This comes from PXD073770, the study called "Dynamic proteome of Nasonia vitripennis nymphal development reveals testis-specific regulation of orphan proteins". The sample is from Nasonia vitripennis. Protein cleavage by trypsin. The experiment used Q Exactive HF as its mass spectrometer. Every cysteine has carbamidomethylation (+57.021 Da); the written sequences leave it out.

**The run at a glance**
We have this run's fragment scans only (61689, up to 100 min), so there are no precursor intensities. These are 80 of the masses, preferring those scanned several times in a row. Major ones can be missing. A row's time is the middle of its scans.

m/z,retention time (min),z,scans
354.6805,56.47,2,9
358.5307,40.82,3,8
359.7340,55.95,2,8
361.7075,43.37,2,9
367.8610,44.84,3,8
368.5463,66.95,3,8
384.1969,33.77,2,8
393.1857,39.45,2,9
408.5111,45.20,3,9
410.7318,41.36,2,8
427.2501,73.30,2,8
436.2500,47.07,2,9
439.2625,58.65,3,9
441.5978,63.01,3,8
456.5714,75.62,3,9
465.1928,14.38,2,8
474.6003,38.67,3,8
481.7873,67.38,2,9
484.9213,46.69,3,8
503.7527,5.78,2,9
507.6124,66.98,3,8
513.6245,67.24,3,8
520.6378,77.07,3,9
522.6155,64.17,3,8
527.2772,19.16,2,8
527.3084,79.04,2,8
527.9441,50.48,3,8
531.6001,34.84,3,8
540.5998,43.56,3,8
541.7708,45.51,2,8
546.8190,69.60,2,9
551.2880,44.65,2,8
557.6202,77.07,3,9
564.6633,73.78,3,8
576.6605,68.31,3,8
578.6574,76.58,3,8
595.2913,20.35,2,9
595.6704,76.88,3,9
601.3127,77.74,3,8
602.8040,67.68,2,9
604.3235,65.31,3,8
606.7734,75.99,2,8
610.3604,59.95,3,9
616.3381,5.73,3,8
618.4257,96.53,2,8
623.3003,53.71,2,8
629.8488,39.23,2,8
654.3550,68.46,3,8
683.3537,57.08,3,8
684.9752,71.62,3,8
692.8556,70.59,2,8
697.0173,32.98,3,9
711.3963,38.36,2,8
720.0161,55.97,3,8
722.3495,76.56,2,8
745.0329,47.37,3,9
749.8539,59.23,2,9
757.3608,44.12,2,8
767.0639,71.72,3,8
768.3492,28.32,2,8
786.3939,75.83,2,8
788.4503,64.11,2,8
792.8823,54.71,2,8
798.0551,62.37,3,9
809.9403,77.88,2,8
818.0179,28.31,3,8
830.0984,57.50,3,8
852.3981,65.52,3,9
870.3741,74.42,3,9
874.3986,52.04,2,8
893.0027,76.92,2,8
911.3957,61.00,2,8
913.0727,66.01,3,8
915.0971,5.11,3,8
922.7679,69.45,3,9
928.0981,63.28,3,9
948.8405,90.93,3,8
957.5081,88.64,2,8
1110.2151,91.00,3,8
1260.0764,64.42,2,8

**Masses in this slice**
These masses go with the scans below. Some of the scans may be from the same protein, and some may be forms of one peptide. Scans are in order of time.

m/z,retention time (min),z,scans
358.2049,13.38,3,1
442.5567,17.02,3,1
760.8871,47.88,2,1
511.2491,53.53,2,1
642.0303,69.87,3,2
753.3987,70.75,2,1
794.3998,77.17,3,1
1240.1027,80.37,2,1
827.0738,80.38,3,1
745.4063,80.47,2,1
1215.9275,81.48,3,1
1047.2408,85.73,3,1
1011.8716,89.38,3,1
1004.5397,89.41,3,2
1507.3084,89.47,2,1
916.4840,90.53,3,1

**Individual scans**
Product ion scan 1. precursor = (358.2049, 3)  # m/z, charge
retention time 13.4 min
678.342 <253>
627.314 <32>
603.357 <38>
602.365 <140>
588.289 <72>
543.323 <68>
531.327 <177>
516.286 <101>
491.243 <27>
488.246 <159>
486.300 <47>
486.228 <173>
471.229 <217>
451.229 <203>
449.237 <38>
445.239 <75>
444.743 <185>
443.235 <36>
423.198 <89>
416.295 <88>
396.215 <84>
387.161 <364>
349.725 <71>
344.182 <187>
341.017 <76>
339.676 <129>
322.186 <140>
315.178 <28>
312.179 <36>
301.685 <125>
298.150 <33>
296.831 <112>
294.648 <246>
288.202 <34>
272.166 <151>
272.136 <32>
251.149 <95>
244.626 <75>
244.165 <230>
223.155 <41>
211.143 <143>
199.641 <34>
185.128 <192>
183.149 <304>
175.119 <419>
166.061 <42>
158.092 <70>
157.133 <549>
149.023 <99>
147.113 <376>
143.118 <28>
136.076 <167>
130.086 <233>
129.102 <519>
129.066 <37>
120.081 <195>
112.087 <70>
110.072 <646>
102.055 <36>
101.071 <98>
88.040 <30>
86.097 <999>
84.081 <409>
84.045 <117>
Putative IDs:
#1 ALPITQHHR (0.99)
From: Pre-mRNA-splicing factor SYF1 (A0A7M7H612)
Peaks accounted for:
678.342 <253> "y5"
627.314 <32> "?"
603.357 <38> "?"
602.365 <140> "?"
588.289 <72> "?"
543.323 <68> "?"
531.327 <177> "?"
516.286 <101> "?"
491.243 <27> "?"
488.246 <159> "?"
486.300 <47> "?"
486.228 <173> "?"
471.229 <217> "?"
451.229 <203> "?"
449.237 <38> "y3"
445.239 <75> "?"
444.743 <185> "y7^2"
443.235 <36> "?"
423.198 <89> "?"
416.295 <88> "?"
396.215 <84> "y6^2"
387.161 <364> "?"
349.725 <71> "?"
344.182 <187> "?"
341.017 <76> "?"
339.676 <129> "y5^2"
322.186 <140> "?"
315.178 <28> "?"
312.179 <36> "y2"
301.685 <125> "?"
298.150 <33> "?"
296.831 <112> "y7^3"
294.648 <246> "?"
288.202 <34> "?"
272.166 <151> "?"
272.136 <32> "?"
251.149 <95> "?"
244.626 <75> "?"
244.165 <230> "?"
223.155 <41> "?"
211.143 <143> "?"
199.641 <34> "?"
185.128 <192> "b2"
183.149 <304> "?"
175.119 <419> "y1"
166.061 <42> "?"
158.092 <70> "y1-17"
157.133 <549> "a2"
149.023 <99> "?"
147.113 <376> "?"
143.118 <28> "?"
136.076 <167> "?"
130.086 <233> "?"
129.102 <519> "?"
129.066 <37> "?"
120.081 <195> "?"
112.087 <70> "imm(R-17)"
110.072 <646> "imm(H)"
102.055 <36> "?"
101.071 <98> "imm(Q)"
88.040 <30> "?"
86.097 <999> "imm(L/I)"
84.081 <409> "?"
84.045 <117> "imm(Q-17)"

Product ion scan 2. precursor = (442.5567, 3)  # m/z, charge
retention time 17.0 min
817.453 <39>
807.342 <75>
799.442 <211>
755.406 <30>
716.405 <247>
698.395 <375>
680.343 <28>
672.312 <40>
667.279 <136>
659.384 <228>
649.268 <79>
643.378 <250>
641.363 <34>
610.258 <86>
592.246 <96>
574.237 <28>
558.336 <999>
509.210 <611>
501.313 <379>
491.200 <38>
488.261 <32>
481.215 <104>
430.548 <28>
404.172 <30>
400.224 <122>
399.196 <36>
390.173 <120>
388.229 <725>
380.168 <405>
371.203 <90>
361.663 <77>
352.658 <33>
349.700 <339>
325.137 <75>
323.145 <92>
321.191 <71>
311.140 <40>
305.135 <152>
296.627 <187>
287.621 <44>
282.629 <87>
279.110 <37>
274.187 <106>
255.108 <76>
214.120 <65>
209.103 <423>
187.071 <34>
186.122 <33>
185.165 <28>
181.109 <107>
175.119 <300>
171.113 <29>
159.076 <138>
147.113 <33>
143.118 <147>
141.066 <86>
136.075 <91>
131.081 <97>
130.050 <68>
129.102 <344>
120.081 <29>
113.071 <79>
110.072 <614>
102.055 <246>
Putative IDs:
#1 HANGETGTGINVR (0.99)
From: T-complex protein 1 subunit delta (100118805, A0A7M7G3I7)
Peaks accounted for:
817.453 <39> "y8"
807.342 <75> "b9-18"
799.442 <211> "y8-18"
755.406 <30> "?"
716.405 <247> "y7"
698.395 <375> "y7-18"
680.343 <28> "?"
672.312 <40> "?"
667.279 <136> "b7"
659.384 <228> "y6"
649.268 <79> "b7-18"
643.378 <250> "?"
641.363 <34> "?"
610.258 <86> "b6"
592.246 <96> "b6-18"
574.237 <28> "?"
558.336 <999> "y5"
509.210 <611> "b5"
501.313 <379> "y4"
491.200 <38> "b5-18"
488.261 <32> "?"
481.215 <104> "a5"
430.548 <28> "?"
404.172 <30> "b9-18^2"
400.224 <122> "y8-18^2"
399.196 <36> "?"
390.173 <120> "?"
388.229 <725> "y3"
380.168 <405> "b4"
371.203 <90> "y3-17"
361.663 <77> "?"
352.658 <33> "?"
349.700 <339> "y7-18^2"
325.137 <75> "b7-18^2"
323.145 <92> "b3"
321.191 <71> "y6-18^2"
311.140 <40> "?"
305.135 <152> "b3-18"
296.627 <187> "b6-18^2"
287.621 <44> "?"
282.629 <87> "?"
279.110 <37> "?"
274.187 <106> "y2"
255.108 <76> "b5^2"
214.120 <65> "int NV"
209.103 <423> "b2"
187.071 <34> "int GE"
186.122 <33> "int NV-28"
185.165 <28> "?"
181.109 <107> "a2"
175.119 <300> "y1"
171.113 <29> "int GI"
159.076 <138> "int TG"
147.113 <33> "?"
143.118 <147> "int GI-28"
141.066 <86> "int TG-18"
136.075 <91> "?"
131.081 <97> "int TG-28"
130.050 <68> "?"
129.102 <344> "?"
120.081 <29> "?"
113.071 <79> "?"
110.072 <614> "imm(H)"
102.055 <246> "imm(E)"

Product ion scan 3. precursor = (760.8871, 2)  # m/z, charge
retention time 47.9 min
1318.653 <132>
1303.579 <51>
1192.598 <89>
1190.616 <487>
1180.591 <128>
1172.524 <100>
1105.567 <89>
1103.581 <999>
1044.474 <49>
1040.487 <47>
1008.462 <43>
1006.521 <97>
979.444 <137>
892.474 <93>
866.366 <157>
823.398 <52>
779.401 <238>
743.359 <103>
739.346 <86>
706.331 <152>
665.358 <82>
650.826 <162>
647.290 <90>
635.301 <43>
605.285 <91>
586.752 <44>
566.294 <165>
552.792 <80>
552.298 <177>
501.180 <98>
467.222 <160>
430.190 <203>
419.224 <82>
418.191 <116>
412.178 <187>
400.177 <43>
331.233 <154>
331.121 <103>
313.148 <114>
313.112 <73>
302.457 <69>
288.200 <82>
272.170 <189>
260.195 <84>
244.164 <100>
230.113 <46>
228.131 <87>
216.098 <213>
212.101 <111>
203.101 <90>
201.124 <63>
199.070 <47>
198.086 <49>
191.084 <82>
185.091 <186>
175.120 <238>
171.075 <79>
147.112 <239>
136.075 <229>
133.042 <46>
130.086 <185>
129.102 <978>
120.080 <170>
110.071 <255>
Putative IDs:
#1 TTQSPNLNVVYER (0.99)
From: Pre-mRNA-splicing factor SYF1 (A0A7M7H612)
Peaks accounted for:
1318.653 <132> "y11"
1303.579 <51> "?"
1192.598 <89> "?"
1190.616 <487> "y10"
1180.591 <128> "?"
1172.524 <100> "?"
1105.567 <89> "?"
1103.581 <999> "y9"
1044.474 <49> "?"
1040.487 <47> "?"
1008.462 <43> "?"
1006.521 <97> "y8"
979.444 <137> "?"
892.474 <93> "y7"
866.366 <157> "?"
823.398 <52> "?"
779.401 <238> "y6"
743.359 <103> "?"
739.346 <86> "?"
706.331 <152> "?"
665.358 <82> "y5"
650.826 <162> "y11-18^2"
647.290 <90> "?"
635.301 <43> "?"
605.285 <91> "?"
586.752 <44> "?"
566.294 <165> "y4"
552.792 <80> "?"
552.298 <177> "y9^2"
501.180 <98> "?"
467.222 <160> "y3"
430.190 <203> "?"
419.224 <82> "?"
418.191 <116> "b4"
412.178 <187> "?"
400.177 <43> "b4-18"
331.233 <154> "?"
331.121 <103> "?"
313.148 <114> "b3-18"
313.112 <73> "?"
302.457 <69> "?"
288.200 <82> "?"
272.170 <189> "?"
260.195 <84> "?"
244.164 <100> "?"
230.113 <46> "int TQ"
228.131 <87> "int NL"
216.098 <213> "int QS"
212.101 <111> "int PN"
203.101 <90> "b2"
201.124 <63> "?"
199.070 <47> "?"
198.086 <49> "int QS-18"
191.084 <82> "?"
185.091 <186> "b2-18"
175.120 <238> "y1"
171.075 <79> "?"
147.112 <239> "?"
136.075 <229> "imm(Y)"
133.042 <46> "?"
130.086 <185> "?"
129.102 <978> "?"
120.080 <170> "?"
110.071 <255> "?"

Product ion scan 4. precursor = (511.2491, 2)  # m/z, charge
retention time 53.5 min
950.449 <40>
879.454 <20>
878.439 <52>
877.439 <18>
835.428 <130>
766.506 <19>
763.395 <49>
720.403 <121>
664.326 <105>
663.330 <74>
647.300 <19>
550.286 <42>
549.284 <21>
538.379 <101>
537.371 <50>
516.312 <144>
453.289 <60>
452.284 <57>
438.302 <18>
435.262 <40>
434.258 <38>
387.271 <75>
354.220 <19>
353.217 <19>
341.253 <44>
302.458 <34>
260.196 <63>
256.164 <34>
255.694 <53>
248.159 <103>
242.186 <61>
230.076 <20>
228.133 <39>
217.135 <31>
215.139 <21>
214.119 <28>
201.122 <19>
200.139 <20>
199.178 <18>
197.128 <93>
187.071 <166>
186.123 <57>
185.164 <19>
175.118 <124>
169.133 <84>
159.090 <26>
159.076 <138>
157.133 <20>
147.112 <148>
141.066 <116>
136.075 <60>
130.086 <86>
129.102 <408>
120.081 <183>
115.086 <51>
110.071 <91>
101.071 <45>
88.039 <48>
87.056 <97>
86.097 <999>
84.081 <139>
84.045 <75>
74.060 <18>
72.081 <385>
Putative IDs:
#1 ADDGFELVR (0.99)
From: Nucleoside phosphorylase domain-containing protein (A0A7M7GGS3)
Peaks accounted for:
950.449 <40> "y8"
879.454 <20> "?"
878.439 <52> "?"
877.439 <18> "?"
835.428 <130> "y7"
766.506 <19> "?"
763.395 <49> "?"
720.403 <121> "y6"
664.326 <105> "?"
663.330 <74> "?"
647.300 <19> "?"
550.286 <42> "?"
549.284 <21> "?"
538.379 <101> "?"
537.371 <50> "?"
516.312 <144> "y4"
453.289 <60> "?"
452.284 <57> "?"
438.302 <18> "?"
435.262 <40> "?"
434.258 <38> "?"
387.271 <75> "y3"
354.220 <19> "?"
353.217 <19> "?"
341.253 <44> "?"
302.458 <34> "?"
260.196 <63> "?"
256.164 <34> "?"
255.694 <53> "?"
248.159 <103> "?"
242.186 <61> "?"
230.076 <20> "?"
228.133 <39> "?"
217.135 <31> "?"
215.139 <21> "?"
214.119 <28> "?"
201.122 <19> "?"
200.139 <20> "?"
199.178 <18> "?"
197.128 <93> "?"
187.071 <166> "b2"
186.123 <57> "?"
185.164 <19> "?"
175.118 <124> "y1"
169.133 <84> "?"
159.090 <26> "?"
159.076 <138> "a2"
157.133 <20> "?"
147.112 <148> "?"
141.066 <116> "?"
136.075 <60> "?"
130.086 <86> "?"
129.102 <408> "?"
120.081 <183> "imm(F)"
115.086 <51> "?"
110.071 <91> "?"
101.071 <45> "?"
88.039 <48> "imm(D)"
87.056 <97> "?"
86.097 <999> "imm(L/I)"
84.081 <139> "?"
84.045 <75> "imm(E-18)"
74.060 <18> "?"
72.081 <385> "imm(V)"

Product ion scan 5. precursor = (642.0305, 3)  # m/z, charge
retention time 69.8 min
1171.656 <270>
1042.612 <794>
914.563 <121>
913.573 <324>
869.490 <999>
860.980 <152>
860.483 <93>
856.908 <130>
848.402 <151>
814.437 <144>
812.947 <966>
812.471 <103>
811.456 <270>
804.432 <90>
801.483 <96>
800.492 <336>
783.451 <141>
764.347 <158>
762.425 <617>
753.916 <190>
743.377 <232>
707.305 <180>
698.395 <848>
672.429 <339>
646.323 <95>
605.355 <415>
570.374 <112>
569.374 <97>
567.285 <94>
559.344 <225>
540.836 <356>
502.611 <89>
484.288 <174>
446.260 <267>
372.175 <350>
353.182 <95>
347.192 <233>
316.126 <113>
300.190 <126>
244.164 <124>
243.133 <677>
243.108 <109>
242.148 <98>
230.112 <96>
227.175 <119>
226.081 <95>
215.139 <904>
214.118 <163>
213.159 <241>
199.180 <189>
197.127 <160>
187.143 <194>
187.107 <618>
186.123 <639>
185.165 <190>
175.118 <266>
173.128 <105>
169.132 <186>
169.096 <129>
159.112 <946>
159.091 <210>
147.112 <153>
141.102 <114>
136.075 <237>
Putative IDs:
#1 SVLTQWELRPQQIVAR (0.99)
From: Nucleoside phosphorylase domain-containing protein (A0A7M7GGS3)
Peaks accounted for:
1171.656 <270> "?"
1042.612 <794> "?"
914.563 <121> "?"
913.573 <324> "?"
869.490 <999> "y14^2"
860.980 <152> "y14-17^2"
860.483 <93> "y14-18^2"
856.908 <130> "?"
848.402 <151> "?"
814.437 <144> "?"
812.947 <966> "y13^2"
812.471 <103> "?"
811.456 <270> "?"
804.432 <90> "y13-17^2"
801.483 <96> "?"
800.492 <336> "?"
783.451 <141> "?"
764.347 <158> "?"
762.425 <617> "y12^2"
753.916 <190> "y12-17^2"
743.377 <232> "?"
707.305 <180> "?"
698.395 <848> "y11^2"
672.429 <339> "?"
646.323 <95> "?"
605.355 <415> "y10^2"
570.374 <112> "?"
569.374 <97> "?"
567.285 <94> "?"
559.344 <225> "?"
540.836 <356> "y9^2"
502.611 <89> "?"
484.288 <174> "y8^2"
446.260 <267> "?"
372.175 <350> "?"
353.182 <95> "?"
347.192 <233> "?"
316.126 <113> "int WE"
300.190 <126> "b3"
244.164 <124> "?"
243.133 <677> "?"
243.108 <109> "?"
242.148 <98> "int QI"
230.112 <96> "int TQ"
227.175 <119> "?"
226.081 <95> "?"
215.139 <904> "int LT"
214.118 <163> "?"
213.159 <241> "int VL"
199.180 <189> "?"
197.127 <160> "int LT-18"
187.143 <194> "int LT-28"
187.107 <618> "b2"
186.123 <639> "?"
185.165 <190> "int VL-28"
175.118 <266> "y1"
173.128 <105> "?"
169.132 <186> "?"
169.096 <129> "b2-18"
159.112 <946> "a2"
159.091 <210> "imm(W)"
147.112 <153> "?"
141.102 <114> "?"
136.075 <237> "?"
Probably mixed in: IEELQLIVAEK [z=2] - 147.112 (y1) | 243.133 (b2) | 347.192 (y3) | 372.175 (b3) | 446.260 (y4) | 559.344 (y5) | 672.429 (y6) | 913.573 (y8) | 1042.612 (y9) | 1171.656 (y10)

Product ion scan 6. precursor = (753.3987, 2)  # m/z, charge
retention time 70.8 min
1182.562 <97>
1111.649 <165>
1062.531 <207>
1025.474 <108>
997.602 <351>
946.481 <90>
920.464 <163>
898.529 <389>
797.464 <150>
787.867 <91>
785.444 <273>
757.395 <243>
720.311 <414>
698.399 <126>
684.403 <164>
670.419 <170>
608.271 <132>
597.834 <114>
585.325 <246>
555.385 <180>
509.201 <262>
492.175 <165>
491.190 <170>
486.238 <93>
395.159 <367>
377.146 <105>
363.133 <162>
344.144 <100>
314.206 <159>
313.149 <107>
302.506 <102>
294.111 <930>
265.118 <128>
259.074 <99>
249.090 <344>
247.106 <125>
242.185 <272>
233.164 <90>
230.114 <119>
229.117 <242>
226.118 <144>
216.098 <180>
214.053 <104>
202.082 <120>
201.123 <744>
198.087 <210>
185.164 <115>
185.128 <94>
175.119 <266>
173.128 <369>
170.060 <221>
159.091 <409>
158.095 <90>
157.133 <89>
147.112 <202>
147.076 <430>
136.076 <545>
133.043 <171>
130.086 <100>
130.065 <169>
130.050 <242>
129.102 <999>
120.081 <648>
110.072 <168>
Putative IDs:
#1 SILKIDDIVNTM[+15.9949]Q (0.99)
From: T-complex protein 1 subunit delta (100118805, A0A7M7G3I7)
Peaks accounted for:
1182.562 <97> "?"
1111.649 <165> "b10"
1062.531 <207> "?"
1025.474 <108> "?"
997.602 <351> "b9"
946.481 <90> "?"
920.464 <163> "?"
898.529 <389> "b8"
797.464 <150> "?"
787.867 <91> "?"
785.444 <273> "b7"
757.395 <243> "?"
720.311 <414> "?"
698.399 <126> "?"
684.403 <164> "?"
670.419 <170> "b6"
608.271 <132> "y5"
597.834 <114> "b11-18^2"
585.325 <246> "?"
555.385 <180> "b5"
509.201 <262> "y4"
492.175 <165> "y4-17"
491.190 <170> "y4-18"
486.238 <93> "?"
395.159 <367> "y3"
377.146 <105> "y3-18"
363.133 <162> "int NTM[+15.9949]"
344.144 <100> "int IDD"
314.206 <159> "b3"
313.149 <107> "?"
302.506 <102> "?"
294.111 <930> "y2"
265.118 <128> "?"
259.074 <99> "?"
249.090 <344> "?"
247.106 <125> "?"
242.185 <272> "?"
233.164 <90> "?"
230.114 <119> "y2-64"
229.117 <242> "?"
226.118 <144> "?"
216.098 <180> "?"
214.053 <104> "?"
202.082 <120> "?"
201.123 <744> "b2"
198.087 <210> "?"
185.164 <115> "?"
185.128 <94> "?"
175.119 <266> "?"
173.128 <369> "a2"
170.060 <221> "?"
159.091 <409> "?"
158.095 <90> "?"
157.133 <89> "?"
147.112 <202> "?"
147.076 <430> "y1"
136.076 <545> "?"
133.043 <171> "?"
130.086 <100> "?"
130.065 <169> "?"
130.050 <242> "y1-17"
129.102 <999> "?"
120.081 <648> "?"
110.072 <168> "?"

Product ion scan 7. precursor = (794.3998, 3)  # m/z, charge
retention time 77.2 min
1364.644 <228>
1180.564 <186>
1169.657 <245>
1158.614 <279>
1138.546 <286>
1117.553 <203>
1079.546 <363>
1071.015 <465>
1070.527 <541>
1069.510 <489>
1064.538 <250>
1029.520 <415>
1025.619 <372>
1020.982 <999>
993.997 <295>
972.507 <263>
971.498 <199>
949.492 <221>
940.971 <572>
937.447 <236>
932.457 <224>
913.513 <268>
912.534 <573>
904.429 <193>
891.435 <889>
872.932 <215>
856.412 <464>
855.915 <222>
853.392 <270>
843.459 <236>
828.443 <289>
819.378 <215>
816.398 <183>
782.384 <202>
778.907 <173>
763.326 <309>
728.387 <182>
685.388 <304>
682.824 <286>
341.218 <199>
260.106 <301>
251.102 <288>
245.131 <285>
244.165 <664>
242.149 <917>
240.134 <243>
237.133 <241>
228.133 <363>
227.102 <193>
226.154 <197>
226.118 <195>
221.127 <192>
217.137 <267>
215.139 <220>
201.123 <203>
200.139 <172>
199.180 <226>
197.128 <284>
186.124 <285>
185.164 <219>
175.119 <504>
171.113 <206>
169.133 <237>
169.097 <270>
Putative IDs:
#1 AGIVCVAFLNRFEGDQVCTPK (0.90)
From: Nucleoside phosphorylase domain-containing protein (A0A7M7GGS3)
Peaks accounted for:
1364.644 <228> "?"
1180.564 <186> "?"
1169.657 <245> "?"
1158.614 <279> "?"
1138.546 <286> "?"
1117.553 <203> "?"
1079.546 <363> "?"
1071.015 <465> "?"
1070.527 <541> "y18^2"
1069.510 <489> "b19^2"
1064.538 <250> "?"
1029.520 <415> "?"
1025.619 <372> "?"
1020.982 <999> "y17^2"
993.997 <295> "?"
972.507 <263> "?"
971.498 <199> "?"
949.492 <221> "?"
940.971 <572> "y16^2"
937.447 <236> "?"
932.457 <224> "y16-17^2"
913.513 <268> "?"
912.534 <573> "?"
904.429 <193> "?"
891.435 <889> "y15^2"
872.932 <215> "?"
856.412 <464> "?"
855.915 <222> "y14^2"
853.392 <270> "?"
843.459 <236> "?"
828.443 <289> "?"
819.378 <215> "?"
816.398 <183> "b15-18^2"
782.384 <202> "y13^2"
778.907 <173> "?"
763.326 <309> "?"
728.387 <182> "?"
685.388 <304> "?"
682.824 <286> "?"
341.218 <199> "b4"
260.106 <301> "?"
251.102 <288> "?"
245.131 <285> "?"
244.165 <664> "y2"
242.149 <917> "b3"
240.134 <243> "?"
237.133 <241> "?"
228.133 <363> "?"
227.102 <193> "?"
226.154 <197> "y2-18"
226.118 <195> "?"
221.127 <192> "?"
217.137 <267> "?"
215.139 <220> "?"
201.123 <203> "?"
200.139 <172> "?"
199.180 <226> "?"
197.128 <284> "?"
186.124 <285> "?"
185.164 <219> "?"
175.119 <504> "?"
171.113 <206> "?"
169.133 <237> "?"
169.097 <270> "?"

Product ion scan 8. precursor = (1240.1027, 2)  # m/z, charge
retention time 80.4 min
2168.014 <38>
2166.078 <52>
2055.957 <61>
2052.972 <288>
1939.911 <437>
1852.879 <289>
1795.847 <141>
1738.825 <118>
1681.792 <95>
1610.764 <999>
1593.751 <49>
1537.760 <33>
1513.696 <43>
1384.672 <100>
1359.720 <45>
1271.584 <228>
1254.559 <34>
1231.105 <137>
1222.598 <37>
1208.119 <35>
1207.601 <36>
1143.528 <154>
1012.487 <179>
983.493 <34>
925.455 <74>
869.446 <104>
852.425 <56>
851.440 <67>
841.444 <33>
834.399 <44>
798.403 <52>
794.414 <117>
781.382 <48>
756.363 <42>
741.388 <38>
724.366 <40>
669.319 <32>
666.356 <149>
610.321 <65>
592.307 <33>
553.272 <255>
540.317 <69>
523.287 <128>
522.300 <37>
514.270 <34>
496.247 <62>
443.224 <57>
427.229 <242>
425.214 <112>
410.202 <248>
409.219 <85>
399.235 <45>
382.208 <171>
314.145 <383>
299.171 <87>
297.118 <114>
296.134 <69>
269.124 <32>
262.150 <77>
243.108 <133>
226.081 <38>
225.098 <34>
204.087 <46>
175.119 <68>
Putative IDs:
#1 QNAILSGGGAPEIQMSMQLGAYSR (0.99)
From: T-complex protein 1 subunit delta (100118805, A0A7M7G3I7)
Peaks accounted for:
2168.014 <38> "?"
2166.078 <52> "y21"
2055.957 <61> "?"
2052.972 <288> "y20"
1939.911 <437> "y19"
1852.879 <289> "y18"
1795.847 <141> "y17"
1738.825 <118> "y16"
1681.792 <95> "y15"
1610.764 <999> "y14"
1593.751 <49> "y14-17"
1537.760 <33> "?"
1513.696 <43> "?"
1384.672 <100> "y12"
1359.720 <45> "?"
1271.584 <228> "y11"
1254.559 <34> "y11-17"
1231.105 <137> "precursor-18^2"
1222.598 <37> "?"
1208.119 <35> "?"
1207.601 <36> "?"
1143.528 <154> "y10"
1012.487 <179> "y9"
983.493 <34> "?"
925.455 <74> "y8"
869.446 <104> "b10"
852.425 <56> "b10-17"
851.440 <67> "b10-18"
841.444 <33> "?"
834.399 <44> "?"
798.403 <52> "b9"
794.414 <117> "y7"
781.382 <48> "b9-17"
756.363 <42> "?"
741.388 <38> "b8"
724.366 <40> "b8-17"
669.319 <32> "?"
666.356 <149> "y6"
610.321 <65> "b6-17"
592.307 <33> "?"
553.272 <255> "y5"
540.317 <69> "b5"
523.287 <128> "b5-17"
522.300 <37> "b5-18"
514.270 <34> "?"
496.247 <62> "y4"
443.224 <57> "?"
427.229 <242> "b4"
425.214 <112> "y3"
410.202 <248> "b4-17"
409.219 <85> "b4-18"
399.235 <45> "a4"
382.208 <171> "?"
314.145 <383> "b3"
299.171 <87> "int NAI"
297.118 <114> "b3-17"
296.134 <69> "b3-18"
269.124 <32> "?"
262.150 <77> "y2"
243.108 <133> "b2"
226.081 <38> "b2-17"
225.098 <34> "b2-18"
204.087 <46> "?"
175.119 <68> "y1"

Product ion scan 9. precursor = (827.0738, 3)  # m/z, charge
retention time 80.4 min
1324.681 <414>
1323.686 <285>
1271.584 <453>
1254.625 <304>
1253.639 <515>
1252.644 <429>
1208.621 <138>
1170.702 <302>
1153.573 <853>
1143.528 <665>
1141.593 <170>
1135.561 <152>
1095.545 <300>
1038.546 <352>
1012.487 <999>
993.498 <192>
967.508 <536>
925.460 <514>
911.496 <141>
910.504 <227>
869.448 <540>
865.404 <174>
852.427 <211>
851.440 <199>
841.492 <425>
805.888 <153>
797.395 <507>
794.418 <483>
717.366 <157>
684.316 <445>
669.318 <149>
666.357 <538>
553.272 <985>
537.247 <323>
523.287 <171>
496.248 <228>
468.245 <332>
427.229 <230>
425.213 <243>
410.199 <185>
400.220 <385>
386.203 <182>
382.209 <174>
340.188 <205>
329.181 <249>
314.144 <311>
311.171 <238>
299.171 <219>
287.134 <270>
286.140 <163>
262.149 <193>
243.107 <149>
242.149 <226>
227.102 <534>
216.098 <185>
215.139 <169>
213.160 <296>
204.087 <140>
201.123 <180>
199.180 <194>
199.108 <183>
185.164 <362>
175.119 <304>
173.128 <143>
The same neutral mass as scan 8, at another charge and at about the same time. Shared peaks include that scan's y4, y5, y6, y7, y8, y9, y10 and y11.
Putative IDs:
#1 QNAILSGGGAPEIQMSMQLGAYSR (0.99)
From: T-complex protein 1 subunit delta (100118805, A0A7M7G3I7)
Peaks accounted for:
1324.681 <414> "?"
1323.686 <285> "?"
1271.584 <453> "y11"
1254.625 <304> "?"
1253.639 <515> "?"
1252.644 <429> "?"
1208.621 <138> "b13"
1170.702 <302> "?"
1153.573 <853> "?"
1143.528 <665> "y10"
1141.593 <170> "?"
1135.561 <152> "?"
1095.545 <300> "b12"
1038.546 <352> "?"
1012.487 <999> "y9"
993.498 <192> "?"
967.508 <536> "?"
925.460 <514> "y8"
911.496 <141> "?"
910.504 <227> "?"
869.448 <540> "b10"
865.404 <174> "?"
852.427 <211> "b10-17"
851.440 <199> "b10-18"
841.492 <425> "?"
805.888 <153> "y14^2"
797.395 <507> "?"
794.418 <483> "y7"
717.366 <157> "?"
684.316 <445> "y12-17^2"
669.318 <149> "?"
666.357 <538> "y6"
553.272 <985> "y5"
537.247 <323> "?"
523.287 <171> "b5-17"
496.248 <228> "y4"
468.245 <332> "int PEIQ"
427.229 <230> "b4"
425.213 <243> "y3"
410.199 <185> "b4-17"
400.220 <385> "?"
386.203 <182> "?"
382.209 <174> "?"
340.188 <205> "int PEI"
329.181 <249> "?"
314.144 <311> "b3"
311.171 <238> "?"
299.171 <219> "int NAI"
287.134 <270> "?"
286.140 <163> "?"
262.149 <193> "y2"
243.107 <149> "b2"
242.149 <226> "int IQ"
227.102 <534> "int PE"
216.098 <185> "?"
215.139 <169> "?"
213.160 <296> "?"
204.087 <140> "?"
201.123 <180> "?"
199.180 <194> "?"
199.108 <183> "int PE-28"
185.164 <362> "?"
175.119 <304> "y1"
173.128 <143> "?"
Probably mixed in: ISQAVDAGIIFSTDSK [z=2] - 201.123 (b2) | 329.181 (b3) | 400.220 (b4) | 537.247 (y5) | 967.508 (y9) | 1038.546 (y10) | 1153.573 (y11) | 1252.644 (y12)

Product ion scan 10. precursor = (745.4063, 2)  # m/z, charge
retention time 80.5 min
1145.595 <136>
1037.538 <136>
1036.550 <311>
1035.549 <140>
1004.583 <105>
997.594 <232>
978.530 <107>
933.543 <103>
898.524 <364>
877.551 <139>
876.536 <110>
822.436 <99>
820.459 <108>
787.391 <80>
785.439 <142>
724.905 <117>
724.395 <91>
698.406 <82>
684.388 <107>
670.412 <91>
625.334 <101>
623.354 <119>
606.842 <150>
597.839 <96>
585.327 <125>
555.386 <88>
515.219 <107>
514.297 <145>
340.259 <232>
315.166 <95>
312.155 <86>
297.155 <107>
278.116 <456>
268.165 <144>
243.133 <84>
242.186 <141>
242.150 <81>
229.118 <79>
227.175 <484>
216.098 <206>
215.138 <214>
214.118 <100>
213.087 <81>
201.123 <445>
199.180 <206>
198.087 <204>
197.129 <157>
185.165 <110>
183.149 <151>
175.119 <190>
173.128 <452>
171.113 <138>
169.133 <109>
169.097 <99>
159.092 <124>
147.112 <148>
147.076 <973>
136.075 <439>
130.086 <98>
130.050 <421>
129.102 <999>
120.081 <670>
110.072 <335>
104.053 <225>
Against scan 6, the neutral mass is about 15.98 Da lighter. The peaks in common include that scan's b2, b5, b6, b7, b8, b9 and y1.
Putative IDs:
#1 SILKIDDIVNTMQ (0.90)
From: T-complex protein 1 subunit delta (100118805, A0A7M7G3I7)
Peaks accounted for:
1145.595 <136> "?"
1037.538 <136> "?"
1036.550 <311> "?"
1035.549 <140> "?"
1004.583 <105> "?"
997.594 <232> "b9"
978.530 <107> "?"
933.543 <103> "?"
898.524 <364> "b8"
877.551 <139> "?"
876.536 <110> "?"
822.436 <99> "?"
820.459 <108> "?"
787.391 <80> "?"
785.439 <142> "b7"
724.905 <117> "?"
724.395 <91> "?"
698.406 <82> "?"
684.388 <107> "?"
670.412 <91> "b6"
625.334 <101> "?"
623.354 <119> "?"
606.842 <150> "b11^2"
597.839 <96> "b11-18^2"
585.327 <125> "?"
555.386 <88> "b5"
515.219 <107> "?"
514.297 <145> "?"
340.259 <232> "?"
315.166 <95> "int VNT"
312.155 <86> "?"
297.155 <107> "int VNT-18"
278.116 <456> "y2"
268.165 <144> "?"
243.133 <84> "?"
242.186 <141> "?"
242.150 <81> "?"
229.118 <79> "?"
227.175 <484> "?"
216.098 <206> "?"
215.138 <214> "?"
214.118 <100> "?"
213.087 <81> "?"
201.123 <445> "b2"
199.180 <206> "?"
198.087 <204> "?"
197.129 <157> "?"
185.165 <110> "?"
183.149 <151> "?"
175.119 <190> "?"
173.128 <452> "a2"
171.113 <138> "?"
169.133 <109> "?"
169.097 <99> "?"
159.092 <124> "?"
147.112 <148> "?"
147.076 <973> "y1"
136.075 <439> "?"
130.086 <98> "?"
130.050 <421> "y1-17"
129.102 <999> "?"
120.081 <670> "?"
110.072 <335> "?"
104.053 <225> "imm(M)"

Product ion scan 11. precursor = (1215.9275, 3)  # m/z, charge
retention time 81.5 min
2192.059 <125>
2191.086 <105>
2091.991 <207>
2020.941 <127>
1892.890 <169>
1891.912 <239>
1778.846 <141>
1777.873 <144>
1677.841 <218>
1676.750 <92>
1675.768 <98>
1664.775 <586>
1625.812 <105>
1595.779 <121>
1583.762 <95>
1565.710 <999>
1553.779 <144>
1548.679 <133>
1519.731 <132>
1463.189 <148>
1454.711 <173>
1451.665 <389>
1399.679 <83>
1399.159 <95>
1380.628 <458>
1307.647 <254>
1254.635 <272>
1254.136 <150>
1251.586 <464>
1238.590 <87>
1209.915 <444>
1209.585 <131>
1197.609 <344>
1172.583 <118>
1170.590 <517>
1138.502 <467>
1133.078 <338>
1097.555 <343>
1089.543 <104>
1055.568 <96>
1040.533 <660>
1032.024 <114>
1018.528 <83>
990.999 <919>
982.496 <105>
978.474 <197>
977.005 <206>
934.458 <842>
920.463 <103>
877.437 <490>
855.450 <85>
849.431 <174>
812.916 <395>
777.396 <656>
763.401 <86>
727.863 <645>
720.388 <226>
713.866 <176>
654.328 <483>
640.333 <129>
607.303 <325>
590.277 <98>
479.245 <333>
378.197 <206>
Putative IDs:
#1 SLGCRPIASLDHFVAENLVNAELCEEIQTGSSK picked at isotope +1 (0.99)
From: T-complex protein 1 subunit delta (100118805, A0A7M7G3I7)
Peaks accounted for:
2192.059 <125> "?"
2191.086 <105> "?"
2091.991 <207> "y19"
2020.941 <127> "y18"
1892.890 <169> "?"
1891.912 <239> "y17"
1778.846 <141> "?"
1777.873 <144> "y16"
1677.841 <218> "?"
1676.750 <92> "?"
1675.768 <98> "?"
1664.775 <586> "y15"
1625.812 <105> "?"
1595.779 <121> "?"
1583.762 <95> "b28^2"
1565.710 <999> "y14"
1553.779 <144> "b14"
1548.679 <133> "y14-17"
1519.731 <132> "b27^2"
1463.189 <148> "b26^2"
1454.711 <173> "b13"
1451.665 <389> "y13"
1399.679 <83> "?"
1399.159 <95> "?"
1380.628 <458> "y12"
1307.647 <254> "b12"
1254.635 <272> "b23^2 M+1"
1254.136 <150> "b23^2"
1251.586 <464> "y11"
1238.590 <87> "?"
1209.915 <444> "precursor-17^3"
1209.585 <131> "precursor-18^3"
1197.609 <344> "?"
1172.583 <118> "?"
1170.590 <517> "b11"
1138.502 <467> "y10"
1133.078 <338> "b21^2"
1097.555 <343> "b20^2"
1089.543 <104> "?"
1055.568 <96> "b10"
1040.533 <660> "b19^2"
1032.024 <114> "b19-17^2"
1018.528 <83> "?"
990.999 <919> "b18^2"
982.496 <105> "?"
978.474 <197> "y9"
977.005 <206> "?"
934.458 <842> "b17^2"
920.463 <103> "?"
877.437 <490> "b16^2"
855.450 <85> "b8"
849.431 <174> "y8"
812.916 <395> "b15^2"
777.396 <656> "b14^2"
763.401 <86> "?"
727.863 <645> "b13^2"
720.388 <226> "y7"
713.866 <176> "?"
654.328 <483> "b12^2"
640.333 <129> "?"
607.303 <325> "y6"
590.277 <98> "y6-17"
479.245 <333> "y5"
378.197 <206> "y4"

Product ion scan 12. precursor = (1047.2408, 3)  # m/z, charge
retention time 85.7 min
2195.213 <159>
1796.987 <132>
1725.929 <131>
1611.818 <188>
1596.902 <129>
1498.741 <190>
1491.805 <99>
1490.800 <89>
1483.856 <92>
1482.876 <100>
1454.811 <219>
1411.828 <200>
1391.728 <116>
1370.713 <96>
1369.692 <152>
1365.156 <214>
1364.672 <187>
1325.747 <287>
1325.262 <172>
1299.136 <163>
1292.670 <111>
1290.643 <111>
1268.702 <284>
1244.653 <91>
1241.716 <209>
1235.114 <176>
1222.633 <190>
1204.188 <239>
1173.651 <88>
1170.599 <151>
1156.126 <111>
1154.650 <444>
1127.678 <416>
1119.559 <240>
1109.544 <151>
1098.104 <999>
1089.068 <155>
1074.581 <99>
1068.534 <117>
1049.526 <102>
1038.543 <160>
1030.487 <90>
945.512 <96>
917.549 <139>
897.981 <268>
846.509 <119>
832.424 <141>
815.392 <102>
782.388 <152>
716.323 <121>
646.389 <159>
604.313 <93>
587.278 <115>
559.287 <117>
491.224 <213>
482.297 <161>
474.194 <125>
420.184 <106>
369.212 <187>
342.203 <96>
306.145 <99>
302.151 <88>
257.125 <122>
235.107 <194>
Putative IDs:
#1 AYANALEVIPSTLAENAGLNPIATVTELRK (0.99)
From: T-complex protein 1 subunit delta (100118805, A0A7M7G3I7)
Peaks accounted for:
2195.213 <159> "y21"
1796.987 <132> "y17"
1725.929 <131> "y16"
1611.818 <188> "?"
1596.902 <129> "y15"
1498.741 <190> "?"
1491.805 <99> "?"
1490.800 <89> "?"
1483.856 <92> "?"
1482.876 <100> "y14"
1454.811 <219> "?"
1411.828 <200> "y13"
1391.728 <116> "?"
1370.713 <96> "?"
1369.692 <152> "?"
1365.156 <214> "?"
1364.672 <187> "?"
1325.747 <287> "?"
1325.262 <172> "y25^2"
1299.136 <163> "?"
1292.670 <111> "?"
1290.643 <111> "?"
1268.702 <284> "y24^2"
1244.653 <91> "?"
1241.716 <209> "y11"
1235.114 <176> "?"
1222.633 <190> "?"
1204.188 <239> "y23^2"
1173.651 <88> "?"
1170.599 <151> "?"
1156.126 <111> "?"
1154.650 <444> "y22^2"
1127.678 <416> "y10"
1119.559 <240> "?"
1109.544 <151> "?"
1098.104 <999> "y21^2"
1089.068 <155> "?"
1074.581 <99> "?"
1068.534 <117> "?"
1049.526 <102> "?"
1038.543 <160> "?"
1030.487 <90> "?"
945.512 <96> "b9"
917.549 <139> "y8"
897.981 <268> "?"
846.509 <119> "y7"
832.424 <141> "b8"
815.392 <102> "b8-17"
782.388 <152> "?"
716.323 <121> "b7-17"
646.389 <159> "y5"
604.313 <93> "b6"
587.278 <115> "b6-17"
559.287 <117> "?"
491.224 <213> "b5"
482.297 <161> "int PIATV"
474.194 <125> "b5-17"
420.184 <106> "b4"
369.212 <187> "?"
342.203 <96> "int LEV"
306.145 <99> "b3"
302.151 <88> "?"
257.125 <122> "int ANA"
235.107 <194> "b2"

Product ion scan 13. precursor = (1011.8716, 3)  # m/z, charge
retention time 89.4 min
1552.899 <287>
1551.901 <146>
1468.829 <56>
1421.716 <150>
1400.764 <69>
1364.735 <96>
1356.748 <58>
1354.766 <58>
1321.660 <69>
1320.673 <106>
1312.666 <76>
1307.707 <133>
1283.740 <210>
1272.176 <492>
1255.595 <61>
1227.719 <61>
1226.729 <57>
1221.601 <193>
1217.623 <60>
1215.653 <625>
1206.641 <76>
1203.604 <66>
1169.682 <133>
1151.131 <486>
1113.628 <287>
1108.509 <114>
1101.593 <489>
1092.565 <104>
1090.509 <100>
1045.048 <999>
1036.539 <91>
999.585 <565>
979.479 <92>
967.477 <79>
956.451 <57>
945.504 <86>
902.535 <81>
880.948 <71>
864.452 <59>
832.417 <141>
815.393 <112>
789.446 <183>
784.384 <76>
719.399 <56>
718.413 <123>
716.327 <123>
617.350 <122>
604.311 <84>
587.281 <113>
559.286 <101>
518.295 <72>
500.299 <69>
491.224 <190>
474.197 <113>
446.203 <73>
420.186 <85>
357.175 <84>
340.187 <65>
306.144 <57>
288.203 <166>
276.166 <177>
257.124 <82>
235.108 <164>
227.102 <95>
Compared with scan 12, the neutral mass is about 106.11 Da lighter. The peaks in common include that scan's b2, b3, b4, b5, b6, b8 and b9. Moved by the same mass, divided by the ion's charge: scan 12's y21^2 to 1045.048 (y20^2 here), y22^2 to 1101.593 (y21^2 here), y23^2 to 1151.131 (y22^2 here), y24^2 to 1215.653 (y23^2 here).
Putative IDs:
#1 AYANALEVIPSTLAENAGLNPIATVTELR, carrying a sodium ion in place of a proton (+21.982 Da) at an undetermined site (0.90)
From: T-complex protein 1 subunit delta (100118805, A0A7M7G3I7)
Peaks accounted for:
1552.899 <287> "?"
1551.901 <146> "?"
1468.829 <56> "y14"
1421.716 <150> "?"
1400.764 <69> "?"
1364.735 <96> "y26^2"
1356.748 <58> "?"
1354.766 <58> "y13"
1321.660 <69> "?"
1320.673 <106> "?"
1312.666 <76> "?"
1307.707 <133> "y25^2"
1283.740 <210> "y12"
1272.176 <492> "y24^2"
1255.595 <61> "?"
1227.719 <61> "?"
1226.729 <57> "y11"
1221.601 <193> "?"
1217.623 <60> "?"
1215.653 <625> "y23^2"
1206.641 <76> "y23-18^2"
1203.604 <66> "?"
1169.682 <133> "?"
1151.131 <486> "y22^2"
1113.628 <287> "y10"
1108.509 <114> "?"
1101.593 <489> "y21^2"
1092.565 <104> "y21-18^2"
1090.509 <100> "?"
1045.048 <999> "y20^2"
1036.539 <91> "y20-17^2"
999.585 <565> "y9"
979.479 <92> "?"
967.477 <79> "?"
956.451 <57> "?"
945.504 <86> "b9"
902.535 <81> "y8"
880.948 <71> "?"
864.452 <59> "?"
832.417 <141> "b8"
815.393 <112> "b8-17"
789.446 <183> "y7"
784.384 <76> "?"
719.399 <56> "?"
718.413 <123> "y6"
716.327 <123> "b7-17"
617.350 <122> "y5"
604.311 <84> "b6"
587.281 <113> "b6-17"
559.286 <101> "?"
518.295 <72> "y4"
500.299 <69> "y9^2"
491.224 <190> "b5"
474.197 <113> "b5-17"
446.203 <73> "?"
420.186 <85> "b4"
357.175 <84> "?"
340.187 <65> "?"
306.144 <57> "b3"
288.203 <166> "y2"
276.166 <177> "?"
257.124 <82> "int ANA"
235.108 <164> "b2"
227.102 <95> "?"

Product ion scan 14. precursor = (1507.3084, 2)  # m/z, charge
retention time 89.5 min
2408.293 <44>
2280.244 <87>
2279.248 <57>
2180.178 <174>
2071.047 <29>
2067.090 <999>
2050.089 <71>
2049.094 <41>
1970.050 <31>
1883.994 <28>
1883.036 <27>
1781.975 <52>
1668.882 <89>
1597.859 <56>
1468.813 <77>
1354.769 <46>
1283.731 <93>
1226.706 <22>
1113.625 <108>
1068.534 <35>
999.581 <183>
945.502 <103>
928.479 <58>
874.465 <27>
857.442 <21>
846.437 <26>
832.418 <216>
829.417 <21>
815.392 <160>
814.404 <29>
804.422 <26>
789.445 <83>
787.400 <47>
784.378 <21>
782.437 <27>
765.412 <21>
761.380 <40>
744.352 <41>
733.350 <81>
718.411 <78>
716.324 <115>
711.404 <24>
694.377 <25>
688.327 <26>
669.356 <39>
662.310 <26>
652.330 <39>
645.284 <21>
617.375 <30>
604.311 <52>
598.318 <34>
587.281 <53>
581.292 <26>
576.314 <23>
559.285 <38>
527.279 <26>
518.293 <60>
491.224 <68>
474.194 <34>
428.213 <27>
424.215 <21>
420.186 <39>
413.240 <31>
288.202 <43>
Putative IDs:
#1 AYANALEVIPSTLAENAGLNPIATVTELR picked at isotope +2 (0.99)
From: T-complex protein 1 subunit delta (100118805, A0A7M7G3I7)
Peaks accounted for:
2408.293 <44> "y23"
2280.244 <87> "y22 M+1"
2279.248 <57> "y22"
2180.178 <174> "y21"
2071.047 <29> "?"
2067.090 <999> "y20"
2050.089 <71> "y20-17"
2049.094 <41> "y20-18"
1970.050 <31> "y19"
1883.994 <28> "?"
1883.036 <27> "y18"
1781.975 <52> "y17"
1668.882 <89> "y16"
1597.859 <56> "y15"
1468.813 <77> "y14"
1354.769 <46> "y13"
1283.731 <93> "y12"
1226.706 <22> "y11"
1113.625 <108> "y10"
1068.534 <35> "?"
999.581 <183> "y9"
945.502 <103> "b9"
928.479 <58> "b9-17"
874.465 <27> "?"
857.442 <21> "?"
846.437 <26> "?"
832.418 <216> "b8"
829.417 <21> "?"
815.392 <160> "b8-17"
814.404 <29> "b8-18"
804.422 <26> "a8"
789.445 <83> "y7"
787.400 <47> "?"
784.378 <21> "?"
782.437 <27> "?"
765.412 <21> "?"
761.380 <40> "?"
744.352 <41> "?"
733.350 <81> "b7"
718.411 <78> "y6"
716.324 <115> "b7-17"
711.404 <24> "?"
694.377 <25> "?"
688.327 <26> "?"
669.356 <39> "?"
662.310 <26> "?"
652.330 <39> "?"
645.284 <21> "?"
617.375 <30> "?"
604.311 <52> "b6"
598.318 <34> "?"
587.281 <53> "b6-17"
581.292 <26> "?"
576.314 <23> "a6"
559.285 <38> "?"
527.279 <26> "?"
518.293 <60> "y4"
491.224 <68> "b5"
474.194 <34> "b5-17"
428.213 <27> "int NALE"
424.215 <21> "?"
420.186 <39> "b4"
413.240 <31> "int ALEV"
288.202 <43> "y2"

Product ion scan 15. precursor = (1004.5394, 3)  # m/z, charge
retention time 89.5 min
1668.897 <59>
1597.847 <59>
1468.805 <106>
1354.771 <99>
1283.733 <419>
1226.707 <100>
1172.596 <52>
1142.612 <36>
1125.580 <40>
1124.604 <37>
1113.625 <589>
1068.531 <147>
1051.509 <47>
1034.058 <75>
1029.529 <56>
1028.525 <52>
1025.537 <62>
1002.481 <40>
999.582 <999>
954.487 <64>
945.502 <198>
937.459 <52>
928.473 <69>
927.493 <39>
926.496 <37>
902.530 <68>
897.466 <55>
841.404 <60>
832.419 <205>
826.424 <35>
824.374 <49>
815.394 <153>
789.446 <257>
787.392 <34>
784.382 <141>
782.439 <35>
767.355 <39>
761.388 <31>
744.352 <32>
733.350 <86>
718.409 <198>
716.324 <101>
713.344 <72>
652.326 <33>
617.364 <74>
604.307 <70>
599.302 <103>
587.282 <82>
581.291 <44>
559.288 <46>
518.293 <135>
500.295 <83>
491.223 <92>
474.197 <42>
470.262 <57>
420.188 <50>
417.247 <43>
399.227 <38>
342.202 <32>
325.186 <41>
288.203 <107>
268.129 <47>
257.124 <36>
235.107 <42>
Compared with scan 13, this peptide measures about 22.00 Da lighter. Recurring here: scan 13's y8, y9, y9^2, y10, y11, y12, y13 and y14. Shifted by that mass, divided by the ion's charge: that scan's y20^2 to 1034.058.
Putative IDs:
#1 AYANALEVIPSTLAENAGLNPIATVTELR (0.99)
From: T-complex protein 1 subunit delta (100118805, A0A7M7G3I7)
Peaks accounted for:
1668.897 <59> "y16"
1597.847 <59> "y15"
1468.805 <106> "y14"
1354.771 <99> "y13"
1283.733 <419> "y12"
1226.707 <100> "y11"
1172.596 <52> "?"
1142.612 <36> "?"
1125.580 <40> "?"
1124.604 <37> "?"
1113.625 <589> "y10"
1068.531 <147> "?"
1051.509 <47> "?"
1034.058 <75> "y20^2"
1029.529 <56> "?"
1028.525 <52> "?"
1025.537 <62> "b10-17"
1002.481 <40> "?"
999.582 <999> "y9"
954.487 <64> "?"
945.502 <198> "b9"
937.459 <52> "?"
928.473 <69> "b9-17"
927.493 <39> "b9-18"
926.496 <37> "?"
902.530 <68> "y8"
897.466 <55> "?"
841.404 <60> "?"
832.419 <205> "b8"
826.424 <35> "?"
824.374 <49> "?"
815.394 <153> "b8-17"
789.446 <257> "y7"
787.392 <34> "?"
784.382 <141> "?"
782.439 <35> "?"
767.355 <39> "?"
761.388 <31> "?"
744.352 <32> "?"
733.350 <86> "b7"
718.409 <198> "y6"
716.324 <101> "b7-17"
713.344 <72> "?"
652.326 <33> "?"
617.364 <74> "y5"
604.307 <70> "b6"
599.302 <103> "int PSTLAE"
587.282 <82> "b6-17"
581.291 <44> "?"
559.288 <46> "?"
518.293 <135> "y4"
500.295 <83> "y9^2"
491.223 <92> "b5"
474.197 <42> "b5-17"
470.262 <57> "int PSTLA"
420.188 <50> "b4"
417.247 <43> "y3"
399.227 <38> "int IPST"
342.202 <32> "int LEV"
325.186 <41> "int LNP"
288.203 <107> "y2"
268.129 <47> "?"
257.124 <36> "int ANA"
235.107 <42> "b2"

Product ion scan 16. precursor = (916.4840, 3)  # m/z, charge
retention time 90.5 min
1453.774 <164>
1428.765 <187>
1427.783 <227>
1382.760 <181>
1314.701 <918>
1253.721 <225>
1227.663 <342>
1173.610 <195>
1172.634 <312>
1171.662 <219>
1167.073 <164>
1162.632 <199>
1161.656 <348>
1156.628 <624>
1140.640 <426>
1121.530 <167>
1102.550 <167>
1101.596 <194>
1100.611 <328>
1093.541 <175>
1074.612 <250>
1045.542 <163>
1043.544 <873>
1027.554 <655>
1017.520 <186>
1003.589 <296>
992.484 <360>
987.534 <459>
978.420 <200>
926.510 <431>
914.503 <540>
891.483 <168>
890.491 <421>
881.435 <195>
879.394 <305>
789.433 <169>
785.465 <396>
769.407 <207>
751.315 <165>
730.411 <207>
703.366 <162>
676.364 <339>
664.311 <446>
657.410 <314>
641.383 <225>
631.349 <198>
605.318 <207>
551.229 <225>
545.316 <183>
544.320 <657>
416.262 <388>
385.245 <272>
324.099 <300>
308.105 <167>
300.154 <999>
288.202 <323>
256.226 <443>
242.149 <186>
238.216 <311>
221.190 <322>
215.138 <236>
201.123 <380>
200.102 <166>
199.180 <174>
Putative IDs:
#1 MFEEDVVQPLLVSVSAITLATETVR (0.90)
From: T-complex protein 1 subunit delta (100118805, A0A7M7G3I7)
Peaks accounted for:
1453.774 <164> "?"
1428.765 <187> "?"
1427.783 <227> "?"
1382.760 <181> "?"
1314.701 <918> "?"
1253.721 <225> "?"
1227.663 <342> "?"
1173.610 <195> "?"
1172.634 <312> "?"
1171.662 <219> "?"
1167.073 <164> "?"
1162.632 <199> "?"
1161.656 <348> "y11"
1156.628 <624> "?"
1140.640 <426> "?"
1121.530 <167> "?"
1102.550 <167> "?"
1101.596 <194> "?"
1100.611 <328> "?"
1093.541 <175> "?"
1074.612 <250> "y10"
1045.542 <163> "?"
1043.544 <873> "?"
1027.554 <655> "?"
1017.520 <186> "?"
1003.589 <296> "y9"
992.484 <360> "?"
987.534 <459> "?"
978.420 <200> "b8"
926.510 <431> "?"
914.503 <540> "?"
891.483 <168> "?"
890.491 <421> "y8"
881.435 <195> "?"
879.394 <305> "?"
789.433 <169> "y7"
785.465 <396> "?"
769.407 <207> "?"
751.315 <165> "?"
730.411 <207> "?"
703.366 <162> "?"
676.364 <339> "y6"
664.311 <446> "?"
657.410 <314> "?"
641.383 <225> "?"
631.349 <198> "?"
605.318 <207> "y5"
551.229 <225> "?"
545.316 <183> "?"
544.320 <657> "?"
416.262 <388> "?"
385.245 <272> "?"
324.099 <300> "?"
308.105 <167> "?"
300.154 <999> "?"
288.202 <323> "?"
256.226 <443> "?"
242.149 <186> "?"
238.216 <311> "?"
221.190 <322> "?"
215.138 <236> "?"
201.123 <380> "?"
200.102 <166> "?"
199.180 <174> "?"
Probably mixed in: YCVQLSQIQAQISALEEQLQQIR [z=3] - 288.202 (y2) | 324.099 (b2) | 416.262 (y3) | 544.320 (y4) | 551.229 (b4) | 664.311 (b5) | 785.465 (y6) | 914.503 (y7) | 992.484 (b8) | 1043.544 (y8) | 1156.628 (y9) | 1227.663 (y10) | 1314.701 (y11) | 1427.783 (y12)

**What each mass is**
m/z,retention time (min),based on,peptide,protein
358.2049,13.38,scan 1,ALPITQHHR,Pre-mRNA-splicing factor SYF1 (A0A7M7H612)
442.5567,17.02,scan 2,HANGETGTGINVR,T-complex protein 1 subunit delta (A0A7M7G3I7)
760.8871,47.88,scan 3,TTQSPNLNVVYER,Pre-mRNA-splicing factor SYF1 (A0A7M7H612)
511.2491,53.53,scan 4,ADDGFELVR,Nucleoside phosphorylase domain-containing protein (A0A7M7GGS3)
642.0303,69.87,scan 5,SVLTQWELRPQQIVAR,Nucleoside phosphorylase domain-containing protein (A0A7M7GGS3)
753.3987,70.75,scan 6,SILKIDDIVNTM[+15.9949]Q,T-complex protein 1 subunit delta (A0A7M7G3I7)
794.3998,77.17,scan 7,AGIVCVAFLNRFEGDQVCTPK,Nucleoside phosphorylase domain-containing protein (A0A7M7GGS3)
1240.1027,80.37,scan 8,QNAILSGGGAPEIQMSMQLGAYSR,T-complex protein 1 subunit delta (A0A7M7G3I7)
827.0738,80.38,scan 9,QNAILSGGGAPEIQMSMQLGAYSR,T-complex protein 1 subunit delta (A0A7M7G3I7)
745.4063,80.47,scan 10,SILKIDDIVNTMQ,T-complex protein 1 subunit delta (A0A7M7G3I7)
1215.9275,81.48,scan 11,SLGCRPIASLDHFVAENLVNAELCEEIQTGSSK picked at isotope +1,T-complex protein 1 subunit delta (A0A7M7G3I7)
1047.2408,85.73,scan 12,AYANALEVIPSTLAENAGLNPIATVTELRK,T-complex protein 1 subunit delta (A0A7M7G3I7)
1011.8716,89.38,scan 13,"AYANALEVIPSTLAENAGLNPIATVTELR and a sodium ion in place of a proton (+21.982 Da), position not fixed by the fragments",T-complex protein 1 subunit delta (A0A7M7G3I7)
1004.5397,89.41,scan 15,AYANALEVIPSTLAENAGLNPIATVTELR,T-complex protein 1 subunit delta (A0A7M7G3I7)
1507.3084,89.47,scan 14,AYANALEVIPSTLAENAGLNPIATVTELR picked at isotope +2,T-complex protein 1 subunit delta (A0A7M7G3I7)
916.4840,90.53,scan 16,MFEEDVVQPLLVSVSAITLATETVR,T-complex protein 1 subunit delta (A0A7M7G3I7)

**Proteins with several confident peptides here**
- Scans 1 and 3: 2 peptides of Pre-mRNA-splicing factor SYF1 (A0A7M7H612). These scans cover residues 50-62 and 142-150 of its 851 residues.
- Scans 2, 6, 8, 9, 10, 11, 12, 13, 14, 15 and 16: 7 peptides of T-complex protein 1 subunit delta (100118805, A0A7M7G3I7). These scans cover residues 330-362, 408-431, 443-472, 474-486 and 493-530 of its 530 residues.
- Scans 4, 5 and 7: 3 peptides of Nucleoside phosphorylase domain-containing protein (A0A7M7GGS3). These scans cover residues 203-211 and 272-308 of its 314 residues.